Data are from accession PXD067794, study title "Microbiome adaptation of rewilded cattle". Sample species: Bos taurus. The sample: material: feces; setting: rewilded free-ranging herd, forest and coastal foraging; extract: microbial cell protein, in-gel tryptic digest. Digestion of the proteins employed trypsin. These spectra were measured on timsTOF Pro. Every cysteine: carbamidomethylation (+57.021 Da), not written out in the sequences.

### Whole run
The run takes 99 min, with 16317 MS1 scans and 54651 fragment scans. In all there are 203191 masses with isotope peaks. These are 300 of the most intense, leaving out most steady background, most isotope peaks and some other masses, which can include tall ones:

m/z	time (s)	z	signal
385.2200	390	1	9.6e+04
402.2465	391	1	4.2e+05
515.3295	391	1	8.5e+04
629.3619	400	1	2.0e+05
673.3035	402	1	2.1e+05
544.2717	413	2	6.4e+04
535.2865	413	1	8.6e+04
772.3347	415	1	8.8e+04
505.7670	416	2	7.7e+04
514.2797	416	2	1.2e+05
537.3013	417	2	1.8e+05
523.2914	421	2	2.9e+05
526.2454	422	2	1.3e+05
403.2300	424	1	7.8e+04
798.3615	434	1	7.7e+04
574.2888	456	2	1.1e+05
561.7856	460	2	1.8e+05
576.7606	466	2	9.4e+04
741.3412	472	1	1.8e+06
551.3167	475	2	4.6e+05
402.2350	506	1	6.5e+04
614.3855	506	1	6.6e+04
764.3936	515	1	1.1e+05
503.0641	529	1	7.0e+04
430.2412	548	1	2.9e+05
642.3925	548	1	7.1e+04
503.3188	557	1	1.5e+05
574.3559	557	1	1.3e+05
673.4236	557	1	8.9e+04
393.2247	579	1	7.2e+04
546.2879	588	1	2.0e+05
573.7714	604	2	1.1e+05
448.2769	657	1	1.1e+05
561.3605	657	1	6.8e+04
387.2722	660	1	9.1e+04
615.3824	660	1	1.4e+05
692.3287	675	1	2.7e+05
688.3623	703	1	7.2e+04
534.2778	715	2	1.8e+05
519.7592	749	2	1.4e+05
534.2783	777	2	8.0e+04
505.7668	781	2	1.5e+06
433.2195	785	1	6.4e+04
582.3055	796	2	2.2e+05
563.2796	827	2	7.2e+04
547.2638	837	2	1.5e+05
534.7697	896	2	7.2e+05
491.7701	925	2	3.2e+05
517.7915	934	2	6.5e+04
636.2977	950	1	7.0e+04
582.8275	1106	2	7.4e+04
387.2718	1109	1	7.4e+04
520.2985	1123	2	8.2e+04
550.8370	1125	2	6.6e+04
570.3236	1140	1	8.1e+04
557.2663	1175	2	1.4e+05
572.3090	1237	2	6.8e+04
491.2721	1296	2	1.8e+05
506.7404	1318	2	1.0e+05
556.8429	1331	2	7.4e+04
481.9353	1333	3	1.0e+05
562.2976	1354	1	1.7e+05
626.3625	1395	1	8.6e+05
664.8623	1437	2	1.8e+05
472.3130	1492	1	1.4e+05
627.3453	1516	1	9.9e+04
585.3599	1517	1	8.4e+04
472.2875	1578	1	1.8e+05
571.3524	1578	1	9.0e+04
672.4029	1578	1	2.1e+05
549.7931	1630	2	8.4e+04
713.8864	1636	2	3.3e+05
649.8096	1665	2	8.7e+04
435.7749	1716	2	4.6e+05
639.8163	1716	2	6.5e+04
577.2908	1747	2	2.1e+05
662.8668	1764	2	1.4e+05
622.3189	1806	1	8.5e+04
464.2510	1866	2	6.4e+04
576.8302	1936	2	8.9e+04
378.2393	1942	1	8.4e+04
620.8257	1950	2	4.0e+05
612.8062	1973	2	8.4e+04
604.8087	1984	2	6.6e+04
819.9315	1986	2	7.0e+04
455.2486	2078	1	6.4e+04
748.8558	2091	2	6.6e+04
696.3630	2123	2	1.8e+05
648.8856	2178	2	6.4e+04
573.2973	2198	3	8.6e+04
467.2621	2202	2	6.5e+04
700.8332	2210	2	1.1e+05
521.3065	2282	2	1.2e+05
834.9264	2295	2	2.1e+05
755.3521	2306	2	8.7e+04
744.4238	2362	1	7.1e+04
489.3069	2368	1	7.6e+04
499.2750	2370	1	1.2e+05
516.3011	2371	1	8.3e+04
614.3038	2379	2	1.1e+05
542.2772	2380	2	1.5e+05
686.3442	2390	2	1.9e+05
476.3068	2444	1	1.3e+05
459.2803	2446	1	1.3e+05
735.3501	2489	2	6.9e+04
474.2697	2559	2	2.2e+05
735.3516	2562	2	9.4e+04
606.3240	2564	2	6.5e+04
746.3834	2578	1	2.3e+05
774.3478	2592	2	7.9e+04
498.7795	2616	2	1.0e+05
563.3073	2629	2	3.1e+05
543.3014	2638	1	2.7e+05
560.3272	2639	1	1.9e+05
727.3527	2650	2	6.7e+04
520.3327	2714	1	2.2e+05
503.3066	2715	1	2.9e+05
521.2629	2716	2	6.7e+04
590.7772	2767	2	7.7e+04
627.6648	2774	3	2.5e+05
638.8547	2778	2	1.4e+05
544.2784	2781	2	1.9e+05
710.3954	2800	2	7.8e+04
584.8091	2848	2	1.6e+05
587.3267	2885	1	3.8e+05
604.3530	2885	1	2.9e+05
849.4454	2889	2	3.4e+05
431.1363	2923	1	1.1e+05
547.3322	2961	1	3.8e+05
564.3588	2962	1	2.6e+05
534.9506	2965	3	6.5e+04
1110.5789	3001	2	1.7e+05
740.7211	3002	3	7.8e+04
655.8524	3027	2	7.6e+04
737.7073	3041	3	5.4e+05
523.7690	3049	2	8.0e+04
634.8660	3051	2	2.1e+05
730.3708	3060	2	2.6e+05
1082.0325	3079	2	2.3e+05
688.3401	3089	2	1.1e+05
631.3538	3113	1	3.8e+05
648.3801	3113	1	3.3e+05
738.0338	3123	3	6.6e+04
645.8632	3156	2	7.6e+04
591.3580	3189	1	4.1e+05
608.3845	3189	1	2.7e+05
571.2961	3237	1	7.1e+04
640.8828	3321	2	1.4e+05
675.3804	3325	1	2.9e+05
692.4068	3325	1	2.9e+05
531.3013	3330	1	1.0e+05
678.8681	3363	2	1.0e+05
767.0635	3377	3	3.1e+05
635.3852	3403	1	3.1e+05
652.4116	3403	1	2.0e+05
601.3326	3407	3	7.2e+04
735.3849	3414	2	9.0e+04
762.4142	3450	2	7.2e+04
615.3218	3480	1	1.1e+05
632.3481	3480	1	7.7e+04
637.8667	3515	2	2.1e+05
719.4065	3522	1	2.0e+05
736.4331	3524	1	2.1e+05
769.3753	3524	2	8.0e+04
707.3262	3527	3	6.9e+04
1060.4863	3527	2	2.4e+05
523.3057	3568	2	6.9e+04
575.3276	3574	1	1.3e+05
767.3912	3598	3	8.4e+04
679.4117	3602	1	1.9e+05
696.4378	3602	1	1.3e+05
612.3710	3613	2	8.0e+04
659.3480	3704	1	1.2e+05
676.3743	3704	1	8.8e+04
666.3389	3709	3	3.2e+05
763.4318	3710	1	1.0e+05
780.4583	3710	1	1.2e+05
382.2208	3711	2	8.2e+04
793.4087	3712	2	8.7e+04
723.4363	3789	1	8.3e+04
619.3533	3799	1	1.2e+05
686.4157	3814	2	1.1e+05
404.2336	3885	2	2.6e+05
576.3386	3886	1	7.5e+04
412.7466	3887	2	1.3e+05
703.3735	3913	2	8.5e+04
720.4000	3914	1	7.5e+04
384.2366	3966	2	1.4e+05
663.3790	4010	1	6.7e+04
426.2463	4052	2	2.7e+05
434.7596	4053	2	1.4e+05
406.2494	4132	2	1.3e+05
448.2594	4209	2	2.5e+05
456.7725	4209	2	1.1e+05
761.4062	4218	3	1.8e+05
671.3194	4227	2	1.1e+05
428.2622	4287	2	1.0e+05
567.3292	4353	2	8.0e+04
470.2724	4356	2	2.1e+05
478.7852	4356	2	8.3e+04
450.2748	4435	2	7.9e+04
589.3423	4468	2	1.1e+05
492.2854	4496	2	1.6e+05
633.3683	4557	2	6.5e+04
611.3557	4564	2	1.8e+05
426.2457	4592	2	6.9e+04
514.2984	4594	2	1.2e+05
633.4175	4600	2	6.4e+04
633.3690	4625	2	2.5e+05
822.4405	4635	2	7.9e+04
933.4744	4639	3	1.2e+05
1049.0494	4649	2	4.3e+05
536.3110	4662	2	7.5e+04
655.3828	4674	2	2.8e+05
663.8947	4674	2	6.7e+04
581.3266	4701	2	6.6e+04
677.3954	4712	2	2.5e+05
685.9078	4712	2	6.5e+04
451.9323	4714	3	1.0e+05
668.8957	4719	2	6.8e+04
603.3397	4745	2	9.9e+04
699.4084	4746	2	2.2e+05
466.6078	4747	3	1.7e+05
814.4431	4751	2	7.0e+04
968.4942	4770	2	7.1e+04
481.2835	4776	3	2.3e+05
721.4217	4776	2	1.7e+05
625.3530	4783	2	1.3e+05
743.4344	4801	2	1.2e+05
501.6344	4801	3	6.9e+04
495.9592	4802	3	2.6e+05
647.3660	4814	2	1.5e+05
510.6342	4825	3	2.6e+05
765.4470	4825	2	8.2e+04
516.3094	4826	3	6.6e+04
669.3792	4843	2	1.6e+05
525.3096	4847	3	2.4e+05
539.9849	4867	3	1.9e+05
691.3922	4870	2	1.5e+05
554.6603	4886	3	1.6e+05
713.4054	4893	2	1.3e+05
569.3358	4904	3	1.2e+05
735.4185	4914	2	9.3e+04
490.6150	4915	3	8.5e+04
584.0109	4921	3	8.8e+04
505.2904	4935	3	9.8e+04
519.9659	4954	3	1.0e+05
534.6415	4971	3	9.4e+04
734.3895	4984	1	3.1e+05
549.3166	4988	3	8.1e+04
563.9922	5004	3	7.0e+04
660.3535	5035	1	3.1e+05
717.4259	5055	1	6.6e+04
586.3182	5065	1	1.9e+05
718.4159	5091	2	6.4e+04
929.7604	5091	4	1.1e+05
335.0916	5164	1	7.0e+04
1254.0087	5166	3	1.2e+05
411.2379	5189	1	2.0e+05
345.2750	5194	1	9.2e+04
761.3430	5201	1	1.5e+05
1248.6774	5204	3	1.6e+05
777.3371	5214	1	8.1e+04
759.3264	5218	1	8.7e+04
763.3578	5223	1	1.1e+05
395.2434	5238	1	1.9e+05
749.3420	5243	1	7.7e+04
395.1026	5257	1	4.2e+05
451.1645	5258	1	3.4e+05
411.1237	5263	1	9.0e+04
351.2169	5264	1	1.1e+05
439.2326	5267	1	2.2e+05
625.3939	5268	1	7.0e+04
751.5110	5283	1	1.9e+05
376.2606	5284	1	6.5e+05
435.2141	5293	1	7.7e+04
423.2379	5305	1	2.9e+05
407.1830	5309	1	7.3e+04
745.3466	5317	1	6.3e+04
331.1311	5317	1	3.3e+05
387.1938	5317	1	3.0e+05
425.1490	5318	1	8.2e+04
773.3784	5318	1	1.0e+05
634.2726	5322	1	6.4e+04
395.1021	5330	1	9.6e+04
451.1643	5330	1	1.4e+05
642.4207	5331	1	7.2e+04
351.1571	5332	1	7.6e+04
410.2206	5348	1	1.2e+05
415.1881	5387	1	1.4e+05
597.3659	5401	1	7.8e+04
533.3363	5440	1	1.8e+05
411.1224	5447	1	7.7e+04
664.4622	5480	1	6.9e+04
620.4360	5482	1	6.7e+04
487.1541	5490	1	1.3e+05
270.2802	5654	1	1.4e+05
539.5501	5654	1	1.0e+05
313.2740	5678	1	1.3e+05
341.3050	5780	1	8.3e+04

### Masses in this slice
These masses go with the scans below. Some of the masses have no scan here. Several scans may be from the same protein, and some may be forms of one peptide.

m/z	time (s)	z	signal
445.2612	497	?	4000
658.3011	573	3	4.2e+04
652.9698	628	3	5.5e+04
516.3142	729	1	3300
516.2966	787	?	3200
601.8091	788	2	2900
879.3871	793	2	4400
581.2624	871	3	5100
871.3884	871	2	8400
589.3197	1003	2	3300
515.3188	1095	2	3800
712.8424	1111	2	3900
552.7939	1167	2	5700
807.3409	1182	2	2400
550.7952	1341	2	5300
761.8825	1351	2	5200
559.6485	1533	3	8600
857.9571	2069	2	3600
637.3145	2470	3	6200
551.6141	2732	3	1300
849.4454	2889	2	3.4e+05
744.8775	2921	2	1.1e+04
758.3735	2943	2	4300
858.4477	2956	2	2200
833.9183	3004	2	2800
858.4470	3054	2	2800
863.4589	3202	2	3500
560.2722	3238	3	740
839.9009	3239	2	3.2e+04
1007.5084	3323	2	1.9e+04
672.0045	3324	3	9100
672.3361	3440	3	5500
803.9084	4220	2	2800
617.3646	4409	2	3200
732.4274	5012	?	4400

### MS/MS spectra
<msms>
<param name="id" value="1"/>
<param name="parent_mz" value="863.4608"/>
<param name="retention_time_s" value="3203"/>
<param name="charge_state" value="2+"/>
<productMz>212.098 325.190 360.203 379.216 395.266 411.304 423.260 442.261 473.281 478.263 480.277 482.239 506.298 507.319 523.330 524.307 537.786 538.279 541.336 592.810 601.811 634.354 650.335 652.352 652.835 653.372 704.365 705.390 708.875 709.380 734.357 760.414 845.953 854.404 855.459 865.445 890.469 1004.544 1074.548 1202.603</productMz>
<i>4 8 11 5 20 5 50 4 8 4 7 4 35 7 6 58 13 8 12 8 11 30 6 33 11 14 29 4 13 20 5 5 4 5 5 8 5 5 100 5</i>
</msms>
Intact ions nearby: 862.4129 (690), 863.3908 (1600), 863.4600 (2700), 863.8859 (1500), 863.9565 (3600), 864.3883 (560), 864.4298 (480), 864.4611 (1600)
Labelled peaks:
y3	360.203
y4	473.281
y7	704.365
y9	890.469
b10-H2O	1004.544
Candidate: Q[Deamidated]AVLTQPPSVSGSLGQR
Confidence in the match: speculative
Other possibilities: QAVLTQ[Deamidated]PPSVSGSLGQR (speculative)
Protein: a variant or close relative of Immunoglobulin light chain, lambda gene cluster (IGL@, Q1RMN8), if the peptide is right

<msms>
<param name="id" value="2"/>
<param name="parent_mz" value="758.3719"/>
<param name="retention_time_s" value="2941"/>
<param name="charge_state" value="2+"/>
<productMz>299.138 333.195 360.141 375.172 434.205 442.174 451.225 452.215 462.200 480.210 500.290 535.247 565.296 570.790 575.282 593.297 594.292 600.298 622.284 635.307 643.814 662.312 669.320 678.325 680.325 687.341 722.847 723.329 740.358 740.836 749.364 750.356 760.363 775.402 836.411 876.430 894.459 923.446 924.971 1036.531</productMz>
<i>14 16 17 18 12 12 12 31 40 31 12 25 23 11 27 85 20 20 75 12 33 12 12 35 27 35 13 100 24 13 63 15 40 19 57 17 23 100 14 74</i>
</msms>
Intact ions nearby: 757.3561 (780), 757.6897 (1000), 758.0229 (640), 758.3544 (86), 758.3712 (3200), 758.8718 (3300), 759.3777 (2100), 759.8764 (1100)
Labelled peaks:
y2	333.195
y4	535.247
y5	622.284
y6	723.329
y7	836.411
y8	923.446
y9	1036.531
y10++	600.298
y11++	643.814
y12++	687.341
y13++	722.847
b5	480.210
b6	593.297
b7	680.325
b9	894.459
y11-NH3++	635.307
y12-H2O++	678.325
b4-H2O	299.138
b5-H2O	462.200
b6-H2O	575.282
b7-H2O	662.312
b8-H2O	775.402
b9-H2O	876.430
a5	452.215
a6	565.296
precursor-H2O++	749.364
Candidate: AASSYLSLTSSDWK
Confidence in the match: firm
Protein: Immunoglobulin light chain, lambda gene cluster (IGL@, Q1RMN8)

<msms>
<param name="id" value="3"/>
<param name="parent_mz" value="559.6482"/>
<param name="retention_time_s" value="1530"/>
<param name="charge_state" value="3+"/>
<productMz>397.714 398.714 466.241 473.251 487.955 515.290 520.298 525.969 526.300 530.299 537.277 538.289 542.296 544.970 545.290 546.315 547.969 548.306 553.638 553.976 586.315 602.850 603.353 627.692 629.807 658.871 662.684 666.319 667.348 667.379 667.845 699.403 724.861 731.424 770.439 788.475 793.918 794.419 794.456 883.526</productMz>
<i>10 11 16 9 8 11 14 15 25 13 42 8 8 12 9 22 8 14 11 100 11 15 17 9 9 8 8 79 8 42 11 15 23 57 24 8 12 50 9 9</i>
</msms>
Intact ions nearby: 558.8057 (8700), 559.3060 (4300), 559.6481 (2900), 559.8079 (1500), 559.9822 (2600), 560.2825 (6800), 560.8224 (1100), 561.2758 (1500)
Labelled peaks:
y3	466.241
y4	537.277
y5	666.319
y6	794.419
y6++	397.714
y9++	546.315
y10++	602.850
y11++	667.379
y12++	731.424
y12+++	487.955
y13+++	525.969
b5	586.315
b6	699.403
b7	770.439
b8	883.526
y11-NH3++	658.871
precursor-H2O+++	553.638
precursor-NH3+++	553.976
y13+++ 13C	526.300
y10++ 13C	603.353
Candidate: TNKEIIAIKEAYQR
Confidence in the match: firm
Protein: Annexin (A0AAA9U0R7)

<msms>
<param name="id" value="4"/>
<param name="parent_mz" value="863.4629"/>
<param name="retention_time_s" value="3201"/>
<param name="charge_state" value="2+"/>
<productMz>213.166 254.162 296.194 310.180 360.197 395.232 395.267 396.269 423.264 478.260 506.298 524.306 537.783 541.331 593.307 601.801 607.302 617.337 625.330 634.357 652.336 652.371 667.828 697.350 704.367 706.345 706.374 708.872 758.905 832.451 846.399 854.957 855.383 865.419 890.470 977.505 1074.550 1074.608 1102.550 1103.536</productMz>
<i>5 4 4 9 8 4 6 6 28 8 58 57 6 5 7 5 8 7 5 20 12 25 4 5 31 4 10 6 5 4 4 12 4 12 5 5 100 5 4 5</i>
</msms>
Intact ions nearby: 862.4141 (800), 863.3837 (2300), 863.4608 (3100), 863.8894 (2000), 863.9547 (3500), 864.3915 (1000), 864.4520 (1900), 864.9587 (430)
Labelled peaks:
y3	360.197
y6	617.337
y7	704.367
y9	890.470
b4-H2O	395.232
b6-NH3	625.330
precursor-NH3++	854.957
Candidate: Q[Deamidated]AVLTQPPSVSGSLGQR
Confidence in the match: speculative
Other possibilities: QAVLTQ[Deamidated]PPSVSGSLGQR (speculative)
Protein: a variant or close relative of Immunoglobulin light chain, lambda gene cluster (IGL@, Q1RMN8), if the peptide is right

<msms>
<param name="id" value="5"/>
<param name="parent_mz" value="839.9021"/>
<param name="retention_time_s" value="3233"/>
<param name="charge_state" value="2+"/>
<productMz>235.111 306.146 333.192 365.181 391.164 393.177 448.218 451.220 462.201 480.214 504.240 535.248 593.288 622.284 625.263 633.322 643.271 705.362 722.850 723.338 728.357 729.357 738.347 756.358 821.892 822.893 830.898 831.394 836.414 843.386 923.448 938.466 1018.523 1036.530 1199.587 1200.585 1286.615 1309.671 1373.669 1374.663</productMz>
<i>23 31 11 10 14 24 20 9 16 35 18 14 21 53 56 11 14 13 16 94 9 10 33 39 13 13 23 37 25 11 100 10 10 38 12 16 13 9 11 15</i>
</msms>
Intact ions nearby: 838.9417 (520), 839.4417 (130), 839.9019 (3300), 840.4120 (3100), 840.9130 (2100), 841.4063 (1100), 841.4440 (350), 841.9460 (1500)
Against scan 2, the neutral mass is about 163.06 Da heavier. Shared peaks include that scan's y2, y4, y5, y6, y7, y8, y9 and y13++. Shifted by that mass: that scan's b5 to 643.271 (b6 here), b6 to 756.358 (b7 here), b7 to 843.386 (b8 here).
Labelled peaks:
y2	333.192
y3	448.218
y4	535.248
y5	622.284
y6	723.338
y7	836.414
y8	923.448
y9	1036.530
y10	1199.587
y11	1286.615
y12	1373.669
y13++	722.850
b2	235.111
b3	306.146
b4	393.177
b5	480.214
b6	643.271
b7	756.358
b8	843.386
y9-H2O	1018.523
b5-H2O	462.201
b6-H2O	625.263
b7-H2O	738.347
b9-H2O	938.466
a4	365.181
a7	728.357
precursor-H2O++	830.898
precursor-NH3++	831.394
SSYL internal	451.220
y10 13C	1200.585
y12 13C	1374.663
Candidate: YAASSYLSLTSSDWK
Confidence in the match: firm
Protein: Immunoglobulin light chain, lambda gene cluster (IGL@, Q1RMN8)

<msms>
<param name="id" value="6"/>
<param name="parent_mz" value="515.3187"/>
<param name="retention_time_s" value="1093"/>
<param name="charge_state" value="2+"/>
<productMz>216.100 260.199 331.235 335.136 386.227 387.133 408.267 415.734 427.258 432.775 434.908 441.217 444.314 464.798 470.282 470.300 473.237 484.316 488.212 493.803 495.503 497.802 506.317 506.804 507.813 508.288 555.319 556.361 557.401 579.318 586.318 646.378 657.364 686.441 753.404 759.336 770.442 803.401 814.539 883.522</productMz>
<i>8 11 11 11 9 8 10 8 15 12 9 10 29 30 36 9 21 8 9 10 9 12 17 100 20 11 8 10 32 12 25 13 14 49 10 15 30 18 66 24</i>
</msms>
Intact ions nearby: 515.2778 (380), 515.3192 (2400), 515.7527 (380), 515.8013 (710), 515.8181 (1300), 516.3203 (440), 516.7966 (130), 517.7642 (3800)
Against scan 3, the neutral mass is about 647.30 Da lighter. Recurring here: that scan's b5, b7 and b8.
Labelled peaks:
y2	260.199
y3	331.235
y4	444.314
y5	557.401
y6	686.441
y7	814.539
y8++	464.798
b2	216.100
b4	473.237
b5	586.318
b7	770.442
b8	883.522
b7-NH3	753.404
precursor-H2O++	506.317
precursor-NH3++	506.804
EIIA internal	427.258
KEII internal	484.316
Candidate: TNKEIIAIK
Confidence in the match: firm
Protein: Annexin (A0AAA9U0R7)

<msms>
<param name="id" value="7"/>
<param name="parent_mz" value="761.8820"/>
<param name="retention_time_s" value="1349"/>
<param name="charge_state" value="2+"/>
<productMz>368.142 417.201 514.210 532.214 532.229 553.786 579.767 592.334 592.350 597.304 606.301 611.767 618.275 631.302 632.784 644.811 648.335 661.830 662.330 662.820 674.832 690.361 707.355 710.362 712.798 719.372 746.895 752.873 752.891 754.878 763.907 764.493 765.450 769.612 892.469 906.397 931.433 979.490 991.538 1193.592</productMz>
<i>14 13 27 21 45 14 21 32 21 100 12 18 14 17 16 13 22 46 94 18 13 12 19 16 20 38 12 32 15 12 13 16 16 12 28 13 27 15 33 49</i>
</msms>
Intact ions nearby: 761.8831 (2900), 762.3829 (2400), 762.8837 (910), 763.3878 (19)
Labelled peaks:
y6	592.334
y7	707.355
y9	892.469
y10	991.538
y11++	553.786
y12	1193.592
y12++	597.304
y13++	661.830
b4	417.201
b5	532.229
b6	631.302
b9	931.433
b5-H2O	514.210
b12-H2O++	579.767
precursor-H2O++	752.873
Candidate: SLESDVKGDTSGSLK
Confidence in the match: firm
Protein: Annexin (A0AAA9U0R7)

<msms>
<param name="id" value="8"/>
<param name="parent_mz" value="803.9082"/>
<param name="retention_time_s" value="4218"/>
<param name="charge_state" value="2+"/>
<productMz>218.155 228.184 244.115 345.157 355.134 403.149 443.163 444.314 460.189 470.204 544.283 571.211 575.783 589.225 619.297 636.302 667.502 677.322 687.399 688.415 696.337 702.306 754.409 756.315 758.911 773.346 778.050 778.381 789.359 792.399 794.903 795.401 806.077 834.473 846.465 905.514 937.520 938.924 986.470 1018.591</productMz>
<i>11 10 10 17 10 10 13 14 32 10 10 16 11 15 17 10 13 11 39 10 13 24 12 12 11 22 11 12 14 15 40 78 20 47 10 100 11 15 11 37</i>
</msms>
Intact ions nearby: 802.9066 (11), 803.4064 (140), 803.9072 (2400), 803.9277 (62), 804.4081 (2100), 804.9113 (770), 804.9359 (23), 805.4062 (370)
Labelled peaks:
y4	444.314
y6	687.399
y7	834.473
y8	905.514
y9	1018.591
b3	345.157
b4	460.189
b5	589.225
b6	702.306
b7	773.346
b5-H2O	571.211
precursor-H2O++	794.903
precursor-NH3++	795.401
GTDE internal	403.149
Candidate: WGTDELAFNELLAK
Confidence in the match: firm
Protein: Annexin (A0AAA9U0R7)

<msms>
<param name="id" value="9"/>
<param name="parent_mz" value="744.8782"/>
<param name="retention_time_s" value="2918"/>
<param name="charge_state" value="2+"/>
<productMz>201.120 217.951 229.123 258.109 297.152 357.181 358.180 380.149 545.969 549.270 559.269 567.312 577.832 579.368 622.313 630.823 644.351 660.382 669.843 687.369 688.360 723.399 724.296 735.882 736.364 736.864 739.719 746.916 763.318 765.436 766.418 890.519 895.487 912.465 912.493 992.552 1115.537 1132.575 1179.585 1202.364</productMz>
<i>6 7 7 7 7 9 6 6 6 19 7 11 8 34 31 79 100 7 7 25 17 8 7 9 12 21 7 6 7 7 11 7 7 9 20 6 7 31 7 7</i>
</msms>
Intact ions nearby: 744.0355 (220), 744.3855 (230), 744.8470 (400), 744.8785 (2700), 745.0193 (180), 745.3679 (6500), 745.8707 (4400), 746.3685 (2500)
Labelled peaks:
y4	579.368
y6	765.436
y7	912.493
y9	1132.575
y10++	630.823
y11++	687.369
b2	229.123
b3	357.181
b10	1179.585
y7-NH3	895.487
y9-NH3	1115.537
y10-NH3++	622.313
a2	201.120
precursor-H2O++	735.882
precursor-NH3++	736.364
Candidate: DLQGYFADRLYK
Confidence in the match: firm
Protein: Annexin (A0AAA9U0R7)

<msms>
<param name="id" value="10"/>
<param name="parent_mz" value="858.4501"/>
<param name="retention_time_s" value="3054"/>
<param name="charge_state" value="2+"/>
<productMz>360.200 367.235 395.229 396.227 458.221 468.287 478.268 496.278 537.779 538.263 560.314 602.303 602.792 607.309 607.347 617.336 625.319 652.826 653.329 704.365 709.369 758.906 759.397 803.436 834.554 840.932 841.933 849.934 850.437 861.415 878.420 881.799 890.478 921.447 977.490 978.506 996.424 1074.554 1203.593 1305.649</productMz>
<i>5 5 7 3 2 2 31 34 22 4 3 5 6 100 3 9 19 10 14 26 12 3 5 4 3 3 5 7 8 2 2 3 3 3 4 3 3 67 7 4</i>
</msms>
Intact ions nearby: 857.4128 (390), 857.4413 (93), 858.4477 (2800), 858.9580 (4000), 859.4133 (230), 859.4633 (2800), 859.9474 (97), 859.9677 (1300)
Labelled peaks:
y3	360.200
y5	560.314
y6	617.336
y7	704.365
y8	803.436
y9	890.478
y10	977.490
y11	1074.554
y11++	537.779
y12	1203.593
y12++	602.303
y13++	652.826
y14++	709.369
y15++	758.906
b4-NH3	395.229
b5-NH3	496.278
b6-NH3	625.319
precursor-NH3++	849.934
PSSVS internal	458.221
y13++ 13C	653.329
precursor-NH3++ 13C	850.437
Candidate: QAVLTQ[Deamidated]PSSVSGSLGQR
Confidence in the match: firm
Protein: Immunoglobulin light chain, lambda gene cluster (IGL@, Q1RMN8)

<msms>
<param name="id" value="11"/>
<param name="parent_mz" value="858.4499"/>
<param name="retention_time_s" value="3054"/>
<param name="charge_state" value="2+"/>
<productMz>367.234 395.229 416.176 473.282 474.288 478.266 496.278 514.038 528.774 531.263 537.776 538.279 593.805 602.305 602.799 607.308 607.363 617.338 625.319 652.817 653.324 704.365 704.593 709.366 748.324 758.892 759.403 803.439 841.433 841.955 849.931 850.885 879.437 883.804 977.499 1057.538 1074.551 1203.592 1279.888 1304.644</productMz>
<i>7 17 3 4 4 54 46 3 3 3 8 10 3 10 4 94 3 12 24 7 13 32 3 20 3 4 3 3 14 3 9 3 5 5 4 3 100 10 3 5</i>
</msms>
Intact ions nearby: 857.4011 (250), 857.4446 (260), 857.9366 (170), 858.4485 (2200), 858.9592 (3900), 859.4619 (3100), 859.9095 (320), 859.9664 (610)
The same precursor as scan 10 and at about the same time. The peaks in common include that scan's y10, y11, y11++, y12, y12++, y13++, y14++ and y15++.
Labelled peaks:
y4	473.282
y6	617.338
y7	704.365
y8	803.439
y10	977.499
y11	1074.551
y11++	537.776
y12	1203.592
y12++	602.305
y13	1304.644
y13++	652.817
y14++	709.366
y15++	758.892
y11-NH3	1057.538
y11-H2O++	528.774
b4-NH3	395.229
b5-NH3	496.278
b6-NH3	625.319
precursor-NH3++	849.931
y11++ 13C	538.279
Candidate: QAVLTQ[Deamidated]PSSVSGSLGQR
Confidence in the match: firm
Protein: Immunoglobulin light chain, lambda gene cluster (IGL@, Q1RMN8)

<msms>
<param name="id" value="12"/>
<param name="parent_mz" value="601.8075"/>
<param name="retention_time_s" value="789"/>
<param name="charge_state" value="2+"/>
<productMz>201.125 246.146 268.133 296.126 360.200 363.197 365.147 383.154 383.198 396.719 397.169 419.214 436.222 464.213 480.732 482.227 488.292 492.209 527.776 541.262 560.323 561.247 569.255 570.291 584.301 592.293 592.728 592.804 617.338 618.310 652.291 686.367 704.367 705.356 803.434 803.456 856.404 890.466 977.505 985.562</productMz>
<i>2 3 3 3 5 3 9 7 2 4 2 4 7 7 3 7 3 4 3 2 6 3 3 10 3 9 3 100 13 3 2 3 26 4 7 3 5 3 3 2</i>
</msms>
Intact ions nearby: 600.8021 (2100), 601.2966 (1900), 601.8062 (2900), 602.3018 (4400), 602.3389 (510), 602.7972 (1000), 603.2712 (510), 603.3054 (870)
Compared with scan 11, this peptide measures about 513.28 Da lighter. Recurring here: scan 11's y6, y7, y8 and y10.
Labelled peaks:
y3	360.200
y5	560.323
y6	617.338
y7	704.367
y8	803.434
y9	890.466
y10	977.505
y7-H2O	686.367
y10-NH3++	480.732
b3-NH3	296.126
b4-NH3	383.154
b5-NH3	482.227
b6-NH3	569.255
precursor-H2O++	592.804
SL internal	201.125
Candidate: QPSSVSGSLGQR
Confidence in the match: firm
Protein: Immunoglobulin light chain, lambda gene cluster (IGL@, Q1RMN8)

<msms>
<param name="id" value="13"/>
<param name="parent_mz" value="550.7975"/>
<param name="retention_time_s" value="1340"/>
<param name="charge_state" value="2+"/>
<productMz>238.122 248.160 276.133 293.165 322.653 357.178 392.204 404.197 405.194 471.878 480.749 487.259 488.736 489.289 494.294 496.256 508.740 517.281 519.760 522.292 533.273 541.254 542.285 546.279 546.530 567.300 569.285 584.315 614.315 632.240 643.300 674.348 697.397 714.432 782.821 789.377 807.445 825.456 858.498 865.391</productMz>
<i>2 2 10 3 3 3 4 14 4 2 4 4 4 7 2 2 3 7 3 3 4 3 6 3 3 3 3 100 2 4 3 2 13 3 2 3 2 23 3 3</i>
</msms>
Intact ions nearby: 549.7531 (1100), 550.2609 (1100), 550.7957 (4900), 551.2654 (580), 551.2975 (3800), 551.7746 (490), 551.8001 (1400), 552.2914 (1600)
Labelled peaks:
y5	487.259
y6	584.315
y7	697.397
y8	825.456
b2	276.133
b3	404.197
b4	517.281
y8-H2O	807.445
precursor-NH3++	542.285
Candidate: FQQIPGSAPR
Confidence in the match: fair
Protein: a variant or close relative of Immunoglobulin light chain, lambda gene cluster (IGL@, Q1RMN8), if the peptide is right

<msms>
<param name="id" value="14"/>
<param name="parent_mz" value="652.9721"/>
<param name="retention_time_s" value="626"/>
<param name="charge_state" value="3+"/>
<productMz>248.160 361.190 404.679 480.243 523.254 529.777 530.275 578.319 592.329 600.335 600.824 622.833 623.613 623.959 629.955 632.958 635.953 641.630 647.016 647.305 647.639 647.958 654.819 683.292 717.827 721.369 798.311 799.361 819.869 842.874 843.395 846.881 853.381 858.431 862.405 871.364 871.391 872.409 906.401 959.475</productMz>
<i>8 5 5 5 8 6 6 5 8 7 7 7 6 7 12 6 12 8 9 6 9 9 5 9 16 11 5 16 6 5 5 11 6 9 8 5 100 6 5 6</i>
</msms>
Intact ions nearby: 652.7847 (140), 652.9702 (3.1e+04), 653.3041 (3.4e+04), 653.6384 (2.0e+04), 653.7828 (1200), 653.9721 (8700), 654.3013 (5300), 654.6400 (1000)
Labelled peaks:
y2	248.160
y6	592.329
y7	721.369
y7++	361.190
y8	858.431
y9	959.475
y9++	480.243
y10++	529.777
y13++	717.827
y14++	799.361
y15++	842.874
y16++	871.391
y17+++	623.959
b5	523.254
b12++	683.292
y10++ 13C	530.275
Candidate: SKGSYSCEVTHEGSTVTK
Confidence in the match: firm
Protein: Immunoglobulin light chain, lambda gene cluster (IGL@, Q1RMN8)

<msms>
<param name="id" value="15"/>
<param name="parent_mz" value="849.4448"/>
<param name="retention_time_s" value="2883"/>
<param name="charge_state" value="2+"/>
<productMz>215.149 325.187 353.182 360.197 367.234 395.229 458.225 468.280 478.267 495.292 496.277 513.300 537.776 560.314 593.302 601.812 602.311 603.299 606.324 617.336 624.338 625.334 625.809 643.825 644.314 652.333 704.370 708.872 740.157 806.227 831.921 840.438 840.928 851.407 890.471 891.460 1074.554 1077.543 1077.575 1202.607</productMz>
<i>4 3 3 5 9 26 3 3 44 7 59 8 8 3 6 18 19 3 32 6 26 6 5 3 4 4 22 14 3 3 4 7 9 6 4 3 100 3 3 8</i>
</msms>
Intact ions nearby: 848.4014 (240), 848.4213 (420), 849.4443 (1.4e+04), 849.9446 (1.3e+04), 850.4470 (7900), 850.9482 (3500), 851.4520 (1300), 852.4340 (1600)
Compared with scan 11, the neutral mass is about 18.01 Da lighter. Shared peaks include scan 11's y6, y7, y11 and y11++.
Labelled peaks:
y3	360.197
y5	560.314
y6	617.336
y7	704.370
y9	890.471
y11	1074.554
y11++	537.776
y12	1202.607
y12++	601.812
y13++	652.333
y14++	708.872
b4	395.229
b5	496.277
b6	624.338
y12-NH3++	593.302
y13-NH3++	643.825
b5-H2O	478.267
b6-H2O	606.324
a4	367.234
a5	468.280
precursor-H2O++	840.438
precursor-NH3++	840.928
PSSVS internal	458.225
y12++ 13C	602.311
Candidate: [Gln->pyro-Glu]-QAVLTQPSSVSGSLGQR
Confidence in the match: firm
Protein: Immunoglobulin light chain, lambda gene cluster (IGL@, Q1RMN8)

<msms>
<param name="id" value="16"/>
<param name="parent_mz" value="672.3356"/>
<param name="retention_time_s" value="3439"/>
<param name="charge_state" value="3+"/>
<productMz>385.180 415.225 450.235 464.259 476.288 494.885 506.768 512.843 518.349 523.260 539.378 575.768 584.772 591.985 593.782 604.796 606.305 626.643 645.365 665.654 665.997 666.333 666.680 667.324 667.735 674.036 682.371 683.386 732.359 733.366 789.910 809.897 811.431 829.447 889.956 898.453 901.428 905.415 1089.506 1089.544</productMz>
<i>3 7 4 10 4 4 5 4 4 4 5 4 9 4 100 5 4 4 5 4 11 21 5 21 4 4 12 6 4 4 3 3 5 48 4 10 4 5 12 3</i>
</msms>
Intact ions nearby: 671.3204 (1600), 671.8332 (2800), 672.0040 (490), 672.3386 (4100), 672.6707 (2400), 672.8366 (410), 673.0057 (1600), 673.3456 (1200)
Labelled peaks:
y8	905.415
y10	1089.506
y11++	593.782
y12++	667.324
b7	682.371
b8	829.447
y11-H2O++	584.772
b5-H2O	450.235
b8-H2O	811.431
precursor-H2O+++	666.333
Candidate: SPPSVTLFPPSTEELN[Deamidated]GNK
Confidence in the match: tentative
Other possibilities: SPPSVTLFPPSTEELNGN[Deamidated]K (speculative)
Localization is not certain.
Protein: Immunoglobulin light chain, lambda gene cluster (IGL@, Q1RMN8), if the peptide is right

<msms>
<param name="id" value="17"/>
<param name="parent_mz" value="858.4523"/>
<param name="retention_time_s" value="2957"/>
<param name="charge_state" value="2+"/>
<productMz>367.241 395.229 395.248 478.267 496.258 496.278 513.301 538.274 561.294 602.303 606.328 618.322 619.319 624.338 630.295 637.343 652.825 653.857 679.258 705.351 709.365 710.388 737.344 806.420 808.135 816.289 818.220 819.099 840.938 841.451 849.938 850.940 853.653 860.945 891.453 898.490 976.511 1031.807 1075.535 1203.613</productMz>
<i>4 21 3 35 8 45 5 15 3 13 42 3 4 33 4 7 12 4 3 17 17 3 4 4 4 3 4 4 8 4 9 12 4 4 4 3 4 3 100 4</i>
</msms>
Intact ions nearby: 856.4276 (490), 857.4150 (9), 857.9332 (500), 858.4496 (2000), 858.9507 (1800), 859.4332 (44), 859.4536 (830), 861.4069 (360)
Same precursor as scan 10, but 2 min earlier. A modification may sit on another residue here, which would move the fragments between the two sites. The peaks in common include scan 10's y12, y12++, y13++ and y14++.
Labelled peaks:
y5	561.294
y6	618.322
y7	705.351
y9	891.453
y11	1075.535
y11++	538.274
y12	1203.613
y12++	602.303
y13++	652.825
y14++	709.365
b5	513.301
b4-NH3	395.229
b5-NH3	496.278
b6-NH3	624.338
precursor-NH3++	849.938
Candidate: QAVLTQPSSVSGSLGQ[Deamidated]R
Confidence in the match: good
Protein: Immunoglobulin light chain, lambda gene cluster (IGL@, Q1RMN8)

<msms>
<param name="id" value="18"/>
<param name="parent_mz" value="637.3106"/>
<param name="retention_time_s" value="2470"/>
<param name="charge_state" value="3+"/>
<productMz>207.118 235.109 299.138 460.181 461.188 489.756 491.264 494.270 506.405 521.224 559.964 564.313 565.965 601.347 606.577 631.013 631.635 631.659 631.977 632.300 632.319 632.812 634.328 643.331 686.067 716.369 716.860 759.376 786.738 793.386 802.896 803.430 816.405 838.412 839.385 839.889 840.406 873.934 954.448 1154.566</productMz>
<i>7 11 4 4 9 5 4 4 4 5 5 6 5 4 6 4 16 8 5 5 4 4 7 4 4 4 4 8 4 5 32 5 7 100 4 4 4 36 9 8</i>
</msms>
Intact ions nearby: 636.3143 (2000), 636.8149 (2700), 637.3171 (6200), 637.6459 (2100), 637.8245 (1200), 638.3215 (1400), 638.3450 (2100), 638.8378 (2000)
Against scan 5, this peptide measures about 231.12 Da heavier. Recurring here: that scan's b2. Moved by the same mass, divided by the ion's charge: that scan's y2 to 564.313 (y4 here), y6 to 954.448 (y8 here), y8 to 1154.566 (y10 here), y13++ to 838.412 (y15++ here).
Labelled peaks:
y4	564.313
y8	954.448
y10	1154.566
y11++	634.328
y13++	759.376
y14++	802.896
y15++	838.412
y16++	873.934
b2	235.109
precursor-NH3+++	631.635
Candidate: YAASSYLSLTSSDW[Oxidation]KSK
Confidence in the match: fair
Protein: Immunoglobulin light chain, lambda gene cluster (IGL@, Q1RMN8), if the peptide is right

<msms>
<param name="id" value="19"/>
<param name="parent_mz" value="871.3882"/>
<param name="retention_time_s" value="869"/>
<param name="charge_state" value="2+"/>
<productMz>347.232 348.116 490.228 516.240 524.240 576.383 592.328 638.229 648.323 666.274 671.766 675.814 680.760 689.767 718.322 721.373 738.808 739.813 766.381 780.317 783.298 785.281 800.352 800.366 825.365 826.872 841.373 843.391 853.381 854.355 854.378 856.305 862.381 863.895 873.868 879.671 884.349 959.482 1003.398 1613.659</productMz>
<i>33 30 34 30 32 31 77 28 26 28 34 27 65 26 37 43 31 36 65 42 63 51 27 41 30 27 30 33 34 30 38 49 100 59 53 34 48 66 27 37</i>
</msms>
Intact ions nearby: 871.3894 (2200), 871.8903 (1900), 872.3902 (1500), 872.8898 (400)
Against scan 14, the neutral mass is about 215.13 Da lighter. The peaks in common include scan 14's y6, y7 and y9.
Labelled peaks:
y3	347.232
y6	592.328
y7	721.373
y9	959.482
b7	783.298
b8	884.349
b9-H2O	1003.398
b14-H2O++	738.808
precursor-H2O++	862.381
Candidate: GSYSCEVTHEGSTVTK
Confidence in the match: good
Protein: Immunoglobulin light chain, lambda gene cluster (IGL@, Q1RMN8)

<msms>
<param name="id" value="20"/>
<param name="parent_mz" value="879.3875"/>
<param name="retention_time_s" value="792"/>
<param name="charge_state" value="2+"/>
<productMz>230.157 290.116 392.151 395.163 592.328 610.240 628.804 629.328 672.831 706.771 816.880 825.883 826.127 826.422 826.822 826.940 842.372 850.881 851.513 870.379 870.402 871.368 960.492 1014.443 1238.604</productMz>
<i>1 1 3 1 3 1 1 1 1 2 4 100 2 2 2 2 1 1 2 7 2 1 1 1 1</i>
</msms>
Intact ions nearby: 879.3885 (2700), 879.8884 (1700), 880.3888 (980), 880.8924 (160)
Labelled peaks:
y6	592.328
y15++	850.881
b4	395.163
y15-NH3++	842.372
b3-H2O	290.116
precursor-H2O++	870.379
Candidate: GSYSCEVTH[Oxidation]EGSTVTK
Confidence in the match: speculative
Protein: Immunoglobulin light chain, lambda gene cluster (IGL@, Q1RMN8), if the peptide is right

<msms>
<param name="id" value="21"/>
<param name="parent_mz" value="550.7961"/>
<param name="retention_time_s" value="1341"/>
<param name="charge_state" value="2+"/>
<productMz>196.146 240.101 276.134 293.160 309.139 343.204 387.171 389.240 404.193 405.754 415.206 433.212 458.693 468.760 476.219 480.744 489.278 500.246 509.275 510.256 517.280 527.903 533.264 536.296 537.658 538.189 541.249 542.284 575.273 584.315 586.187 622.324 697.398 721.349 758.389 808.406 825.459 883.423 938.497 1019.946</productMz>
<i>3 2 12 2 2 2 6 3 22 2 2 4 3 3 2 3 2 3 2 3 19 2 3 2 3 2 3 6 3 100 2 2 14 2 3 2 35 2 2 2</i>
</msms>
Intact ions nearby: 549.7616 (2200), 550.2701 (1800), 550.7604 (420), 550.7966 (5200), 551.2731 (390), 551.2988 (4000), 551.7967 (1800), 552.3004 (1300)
Labelled peaks:
y3	343.204
y6	584.315
y7	697.398
y8	825.459
b2	276.134
b3	404.193
b4	517.280
b7	758.389
b3-NH3	387.171
b4-NH3	500.246
a4	489.278
precursor-NH3++	542.284
Candidate: FQQIPGSAPR
Confidence in the match: fair
Protein: a variant or close relative of Immunoglobulin light chain, lambda gene cluster (IGL@, Q1RMN8), if the peptide is right

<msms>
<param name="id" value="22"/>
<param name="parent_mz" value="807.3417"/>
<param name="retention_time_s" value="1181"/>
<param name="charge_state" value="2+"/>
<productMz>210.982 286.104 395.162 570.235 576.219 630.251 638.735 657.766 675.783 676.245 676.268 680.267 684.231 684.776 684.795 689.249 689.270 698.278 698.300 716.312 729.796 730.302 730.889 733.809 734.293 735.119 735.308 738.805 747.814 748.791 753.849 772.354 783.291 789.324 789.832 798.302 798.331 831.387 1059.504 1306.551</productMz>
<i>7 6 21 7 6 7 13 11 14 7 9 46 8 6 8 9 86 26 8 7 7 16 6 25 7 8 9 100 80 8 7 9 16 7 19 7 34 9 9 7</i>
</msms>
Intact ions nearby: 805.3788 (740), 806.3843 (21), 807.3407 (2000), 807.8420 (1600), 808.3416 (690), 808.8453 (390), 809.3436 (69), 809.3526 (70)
Labelled peaks:
y8	831.387
y10	1059.504
y12	1306.551
y13++	735.308
b4	395.162
b6	684.231
b7	783.291
b13++	698.278
b14++	747.814
b13-H2O++	689.270
b14-H2O++	738.805
precursor-H2O++	798.331
Candidate: GSYSCEVTHEGSTVT
Confidence in the match: firm
Protein: Immunoglobulin light chain, lambda gene cluster (IGL@, Q1RMN8)

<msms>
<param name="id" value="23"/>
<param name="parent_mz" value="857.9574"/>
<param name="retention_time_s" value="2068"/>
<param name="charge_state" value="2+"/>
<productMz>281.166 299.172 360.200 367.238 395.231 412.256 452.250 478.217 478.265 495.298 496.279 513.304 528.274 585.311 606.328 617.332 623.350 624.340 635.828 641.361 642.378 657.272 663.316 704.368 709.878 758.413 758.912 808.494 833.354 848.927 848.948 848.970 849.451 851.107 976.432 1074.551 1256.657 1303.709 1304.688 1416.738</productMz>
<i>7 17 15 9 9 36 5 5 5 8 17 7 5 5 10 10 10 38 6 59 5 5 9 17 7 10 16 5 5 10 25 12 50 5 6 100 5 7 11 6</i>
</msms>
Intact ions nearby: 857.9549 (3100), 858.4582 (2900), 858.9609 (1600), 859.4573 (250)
Relative to scan 11, this peptide measures about 0.98 Da lighter. The peaks in common include scan 11's y6, y7 and y11. Moved by the same mass, divided by the ion's charge: that scan's y15++ to 758.413.
Labelled peaks:
y3	360.200
y6	617.332
y7	704.368
y11	1074.551
y14	1416.738
y15++	758.413
b3	299.172
b4	412.256
b5	513.304
b6	641.361
b4-NH3	395.231
b5-H2O	495.298
b5-NH3	496.279
b6-H2O	623.350
b6-NH3	624.340
precursor-H2O++	848.948
precursor-NH3++	849.451
y15++ 13C	758.912
Candidate: QAVLTQPSSVSGSLGQR
Confidence in the match: firm
Protein: Immunoglobulin light chain, lambda gene cluster (IGL@, Q1RMN8)

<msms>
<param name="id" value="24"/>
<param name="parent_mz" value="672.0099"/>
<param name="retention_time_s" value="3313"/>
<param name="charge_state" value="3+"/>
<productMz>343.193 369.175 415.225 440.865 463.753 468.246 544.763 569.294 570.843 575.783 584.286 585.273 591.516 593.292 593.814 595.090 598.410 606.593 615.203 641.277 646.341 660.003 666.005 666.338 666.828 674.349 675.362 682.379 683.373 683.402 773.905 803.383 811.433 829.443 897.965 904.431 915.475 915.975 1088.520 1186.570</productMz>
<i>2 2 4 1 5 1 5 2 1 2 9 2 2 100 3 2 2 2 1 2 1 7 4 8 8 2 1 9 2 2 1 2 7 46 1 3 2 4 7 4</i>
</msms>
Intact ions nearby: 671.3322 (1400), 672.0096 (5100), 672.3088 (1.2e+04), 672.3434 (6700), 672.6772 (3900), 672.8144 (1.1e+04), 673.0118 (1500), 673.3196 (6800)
Labelled peaks:
y6	674.349
y7	803.383
y8	904.431
y10	1088.520
y10++	544.763
y11++	593.292
y12++	666.828
y14++	773.905
y17++	915.475
b4	369.175
b5	468.246
b6	569.294
b7	682.379
b8	829.443
y11-H2O++	584.286
b8-H2O	811.433
precursor-H2O+++	666.005
precursor-NH3+++	666.338
PPSTEE internal	641.277
y17++ 13C	915.975
Candidate: SPPSVTLFPPSTEELNGNK
Confidence in the match: firm
Protein: Immunoglobulin light chain, lambda gene cluster (IGL@, Q1RMN8)

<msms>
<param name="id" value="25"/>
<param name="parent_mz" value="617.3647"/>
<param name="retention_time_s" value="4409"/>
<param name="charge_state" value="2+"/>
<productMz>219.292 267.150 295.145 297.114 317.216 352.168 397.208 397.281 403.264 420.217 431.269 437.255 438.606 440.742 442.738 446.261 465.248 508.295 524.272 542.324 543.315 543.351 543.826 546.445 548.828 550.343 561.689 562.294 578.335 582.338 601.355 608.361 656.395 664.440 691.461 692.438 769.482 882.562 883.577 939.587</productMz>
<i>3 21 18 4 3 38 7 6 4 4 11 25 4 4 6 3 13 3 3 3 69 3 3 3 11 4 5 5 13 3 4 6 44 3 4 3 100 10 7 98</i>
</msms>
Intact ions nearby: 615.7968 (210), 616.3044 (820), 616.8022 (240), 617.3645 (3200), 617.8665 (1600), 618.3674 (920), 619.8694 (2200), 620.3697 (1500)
Labelled peaks:
y4	446.261
y5	543.315
y6	656.395
y7	769.482
y9	939.587
y10++	543.826
b2	295.145
b4	465.248
b5	578.335
a2	267.150
a4	437.255
precursor-H2O++	608.361
PGLE internal	397.208
LGII internal	397.281
Candidate: FFLGIIPGLEK
Confidence in the match: tentative
Other possibilities: FFLIGIPGLEK (speculative)
The peaks leave doubt about the order of one residue pair.

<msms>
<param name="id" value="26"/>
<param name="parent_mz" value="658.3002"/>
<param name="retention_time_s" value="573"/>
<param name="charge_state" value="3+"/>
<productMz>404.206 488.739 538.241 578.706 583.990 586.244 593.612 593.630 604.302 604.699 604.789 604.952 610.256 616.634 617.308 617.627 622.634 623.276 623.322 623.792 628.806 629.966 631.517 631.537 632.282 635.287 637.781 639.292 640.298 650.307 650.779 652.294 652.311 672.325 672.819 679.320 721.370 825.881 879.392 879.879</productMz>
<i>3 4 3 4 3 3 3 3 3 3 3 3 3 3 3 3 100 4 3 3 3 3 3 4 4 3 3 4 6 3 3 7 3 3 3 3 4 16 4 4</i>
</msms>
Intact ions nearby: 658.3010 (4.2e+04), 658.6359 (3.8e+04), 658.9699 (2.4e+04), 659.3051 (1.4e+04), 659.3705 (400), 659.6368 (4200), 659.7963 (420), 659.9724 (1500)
Labelled peaks:
y7	721.370
y16++	879.392
precursor-H2O+++	652.294
Candidate: SKGSYSCEVTH[Oxidation]EGSTVTK
Confidence in the match: speculative
Protein: Immunoglobulin light chain, lambda gene cluster (IGL@, Q1RMN8), if the peptide is right

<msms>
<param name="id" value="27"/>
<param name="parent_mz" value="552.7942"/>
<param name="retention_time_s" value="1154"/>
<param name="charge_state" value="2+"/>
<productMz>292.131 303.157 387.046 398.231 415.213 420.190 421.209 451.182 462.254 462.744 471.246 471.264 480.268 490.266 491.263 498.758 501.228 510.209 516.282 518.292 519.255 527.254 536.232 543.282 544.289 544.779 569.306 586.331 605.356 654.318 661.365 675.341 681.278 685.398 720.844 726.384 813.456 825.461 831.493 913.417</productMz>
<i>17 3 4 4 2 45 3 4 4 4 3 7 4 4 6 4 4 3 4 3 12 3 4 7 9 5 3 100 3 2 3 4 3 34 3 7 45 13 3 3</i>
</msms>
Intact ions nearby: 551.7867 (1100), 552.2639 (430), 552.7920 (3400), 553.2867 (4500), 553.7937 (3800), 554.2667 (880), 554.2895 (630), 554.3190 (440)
Labelled peaks:
y6	586.331
y7	685.398
y8	813.456
y9++	471.264
b2	292.131
b3	420.190
b4	519.255
y6-NH3	569.306
y8-H2O++	398.231
y9-H2O++	462.254
y9-NH3++	462.744
a4	491.263
precursor-NH3++	544.289
Candidate: YQQVPGSGLR
Confidence in the match: fair
Protein: Immunoglobulin light chain, lambda gene cluster (IGL@, Q1RMN8), if the peptide is right

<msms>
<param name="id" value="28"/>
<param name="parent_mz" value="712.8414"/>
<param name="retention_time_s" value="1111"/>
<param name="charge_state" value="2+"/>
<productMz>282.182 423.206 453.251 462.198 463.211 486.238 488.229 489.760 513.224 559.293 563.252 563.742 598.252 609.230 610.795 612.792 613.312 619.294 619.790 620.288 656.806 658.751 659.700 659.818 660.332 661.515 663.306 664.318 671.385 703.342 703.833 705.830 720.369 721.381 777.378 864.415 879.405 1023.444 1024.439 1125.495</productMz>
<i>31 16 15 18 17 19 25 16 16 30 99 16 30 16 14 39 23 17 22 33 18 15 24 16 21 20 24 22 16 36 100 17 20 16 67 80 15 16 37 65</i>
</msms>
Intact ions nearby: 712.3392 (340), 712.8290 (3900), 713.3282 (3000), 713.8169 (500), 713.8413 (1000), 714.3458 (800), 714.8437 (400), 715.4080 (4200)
Labelled peaks:
y7	720.369
y8	777.378
y9	864.415
y10	1024.439
y11	1125.495
y11++	563.252
y12++	619.790
y13++	663.306
b9	879.405
y7-NH3	703.342
y12-H2O++	610.795
b3-H2O	282.182
precursor-H2O++	703.833
SITC internal	462.198
y12++ 13C	620.288
Candidate: VSITCSGSSSNIGR
Confidence in the match: firm
Protein: Immunoglobulin light chain, lambda gene cluster (IGL@, Q1RMN8)

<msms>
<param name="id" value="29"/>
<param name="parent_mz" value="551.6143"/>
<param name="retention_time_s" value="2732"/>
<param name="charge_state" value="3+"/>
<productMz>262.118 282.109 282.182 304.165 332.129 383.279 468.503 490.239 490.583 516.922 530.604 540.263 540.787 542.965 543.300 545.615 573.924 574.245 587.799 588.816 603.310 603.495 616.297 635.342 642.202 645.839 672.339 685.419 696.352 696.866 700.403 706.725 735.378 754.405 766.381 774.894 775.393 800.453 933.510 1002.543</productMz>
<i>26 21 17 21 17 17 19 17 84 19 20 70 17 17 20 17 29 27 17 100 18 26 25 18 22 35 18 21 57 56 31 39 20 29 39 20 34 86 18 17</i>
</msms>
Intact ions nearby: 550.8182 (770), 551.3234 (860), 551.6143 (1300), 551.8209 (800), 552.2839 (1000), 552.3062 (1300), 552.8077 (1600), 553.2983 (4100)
Labelled peaks: no assignments
Candidate: unknown

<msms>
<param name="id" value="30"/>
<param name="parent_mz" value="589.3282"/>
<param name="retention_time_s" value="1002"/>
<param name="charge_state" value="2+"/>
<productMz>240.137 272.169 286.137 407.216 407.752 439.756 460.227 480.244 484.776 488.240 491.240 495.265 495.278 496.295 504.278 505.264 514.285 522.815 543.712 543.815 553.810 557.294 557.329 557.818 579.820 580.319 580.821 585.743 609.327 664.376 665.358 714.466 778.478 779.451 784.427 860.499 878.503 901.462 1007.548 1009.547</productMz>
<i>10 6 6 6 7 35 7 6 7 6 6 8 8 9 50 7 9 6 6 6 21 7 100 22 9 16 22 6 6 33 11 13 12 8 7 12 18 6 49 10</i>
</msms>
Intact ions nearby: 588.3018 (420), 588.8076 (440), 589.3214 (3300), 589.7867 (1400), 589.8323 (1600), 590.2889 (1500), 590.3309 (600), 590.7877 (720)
Labelled peaks:
y5	664.376
y7	878.503
y7++	439.756
y8	1007.548
y8++	504.278
y9++	553.810
b5	514.285
y7-H2O	860.499
precursor-CH4SO++	557.329
precursor-H2O++	580.319
precursor-NH3++	580.821
Candidate: AVETLKEM[Oxidation]IK
Confidence in the match: good
Protein: Pyruvate kinase (PKM2, Q3ZC87)

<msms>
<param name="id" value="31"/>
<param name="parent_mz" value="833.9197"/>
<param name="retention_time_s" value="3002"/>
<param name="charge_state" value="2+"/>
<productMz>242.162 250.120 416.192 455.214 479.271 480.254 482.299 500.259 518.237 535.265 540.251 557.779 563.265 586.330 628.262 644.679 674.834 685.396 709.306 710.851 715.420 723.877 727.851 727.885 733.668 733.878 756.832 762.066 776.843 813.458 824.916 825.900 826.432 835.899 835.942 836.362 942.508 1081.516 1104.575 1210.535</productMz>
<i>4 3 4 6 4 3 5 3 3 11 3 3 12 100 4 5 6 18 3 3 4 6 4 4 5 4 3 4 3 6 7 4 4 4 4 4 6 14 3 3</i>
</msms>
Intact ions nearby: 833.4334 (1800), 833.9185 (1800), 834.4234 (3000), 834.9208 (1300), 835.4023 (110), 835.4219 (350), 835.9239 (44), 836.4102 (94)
Labelled peaks:
y6	586.330
y7	685.396
y8	813.458
y10	1104.575
y13++	723.877
b5	563.265
b9	1081.516
b7-H2O	836.362
a5	535.265
precursor-H2O++	824.916
Candidate: YGVGWYQQVPGSGLR
Confidence in the match: good
Protein: a variant or close relative of Immunoglobulin light chain, lambda gene cluster (IGL@, Q1RMN8)

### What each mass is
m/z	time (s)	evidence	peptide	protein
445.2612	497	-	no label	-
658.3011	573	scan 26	SKGSYSCEVTH[Oxidation]EGSTVTK (only a guess)	IGL@, if the peptide is right
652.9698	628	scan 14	SKGSYSCEVTHEGSTVTK	IGL@
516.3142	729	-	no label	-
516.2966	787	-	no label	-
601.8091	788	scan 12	QPSSVSGSLGQR	IGL@
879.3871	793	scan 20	GSYSCEVTH[Oxidation]EGSTVTK (only a guess)	IGL@, if the peptide is right
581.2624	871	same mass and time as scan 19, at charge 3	GSYSCEVTHEGSTVTK	IGL@
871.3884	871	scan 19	GSYSCEVTHEGSTVTK	IGL@
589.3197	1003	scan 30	AVETLKEM[Oxidation]IK	PKM2
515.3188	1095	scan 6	TNKEIIAIK	Annexin (A0AAA9U0R7)
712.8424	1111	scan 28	VSITCSGSSSNIGR	IGL@
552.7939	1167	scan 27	YQQVPGSGLR (uncertain)	IGL@, if the peptide is right
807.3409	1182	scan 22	GSYSCEVTHEGSTVT	IGL@
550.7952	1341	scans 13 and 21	FQQIPGSAPR (uncertain)	a variant or close relative of IGL@, if the peptide is right
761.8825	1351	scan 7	SLESDVKGDTSGSLK	Annexin (A0AAA9U0R7)
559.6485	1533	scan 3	TNKEIIAIKEAYQR	Annexin (A0AAA9U0R7)
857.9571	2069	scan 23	QAVLTQPSSVSGSLGQR	IGL@
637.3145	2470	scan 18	YAASSYLSLTSSDW[Oxidation]KSK (uncertain)	IGL@, if the peptide is right
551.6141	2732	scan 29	no label	-
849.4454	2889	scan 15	[Gln->pyro-Glu]-QAVLTQPSSVSGSLGQR	IGL@
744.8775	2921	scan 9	DLQGYFADRLYK	Annexin (A0AAA9U0R7)
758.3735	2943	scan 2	AASSYLSLTSSDWK	IGL@
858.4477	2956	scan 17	QAVLTQPSSVSGSLGQ[Deamidated]R	IGL@
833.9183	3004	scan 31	YGVGWYQQVPGSGLR	a variant or close relative of IGL@
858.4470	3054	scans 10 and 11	QAVLTQ[Deamidated]PSSVSGSLGQR	IGL@
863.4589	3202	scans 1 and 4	Q[Deamidated]AVLTQPPSVSGSLGQR (only a guess)	a variant or close relative of IGL@, if the peptide is right
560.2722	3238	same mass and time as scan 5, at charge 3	YAASSYLSLTSSDWK	IGL@
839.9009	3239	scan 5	YAASSYLSLTSSDWK	IGL@
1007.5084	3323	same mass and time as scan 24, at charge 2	SPPSVTLFPPSTEELNGNK	IGL@
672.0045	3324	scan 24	SPPSVTLFPPSTEELNGNK	IGL@
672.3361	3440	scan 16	SPPSVTLFPPSTEELN[Deamidated]GNK (only a guess)	IGL@, if the peptide is right
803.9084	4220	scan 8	WGTDELAFNELLAK	Annexin (A0AAA9U0R7)
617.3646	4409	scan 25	FFLGIIPGLEK (uncertain)	-
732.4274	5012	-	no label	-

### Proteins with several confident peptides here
- Scans 2, 5, 10, 11, 12, 14, 15, 17, 19, 22, 23, 24, 28 and 31: 10 peptides of Immunoglobulin light chain, lambda gene cluster (IGL@, Q1RMN8) or of its close relatives. Scans 1, 4, 13, 16, 18, 20, 21, 26 and 27 may belong here too.
- Scans 3, 6, 7, 8 and 9: 5 peptides of Annexin (A0AAA9U0R7). These scans cover residues 153-166, 171-185, 222-235 and 281-292 of its 352 residues.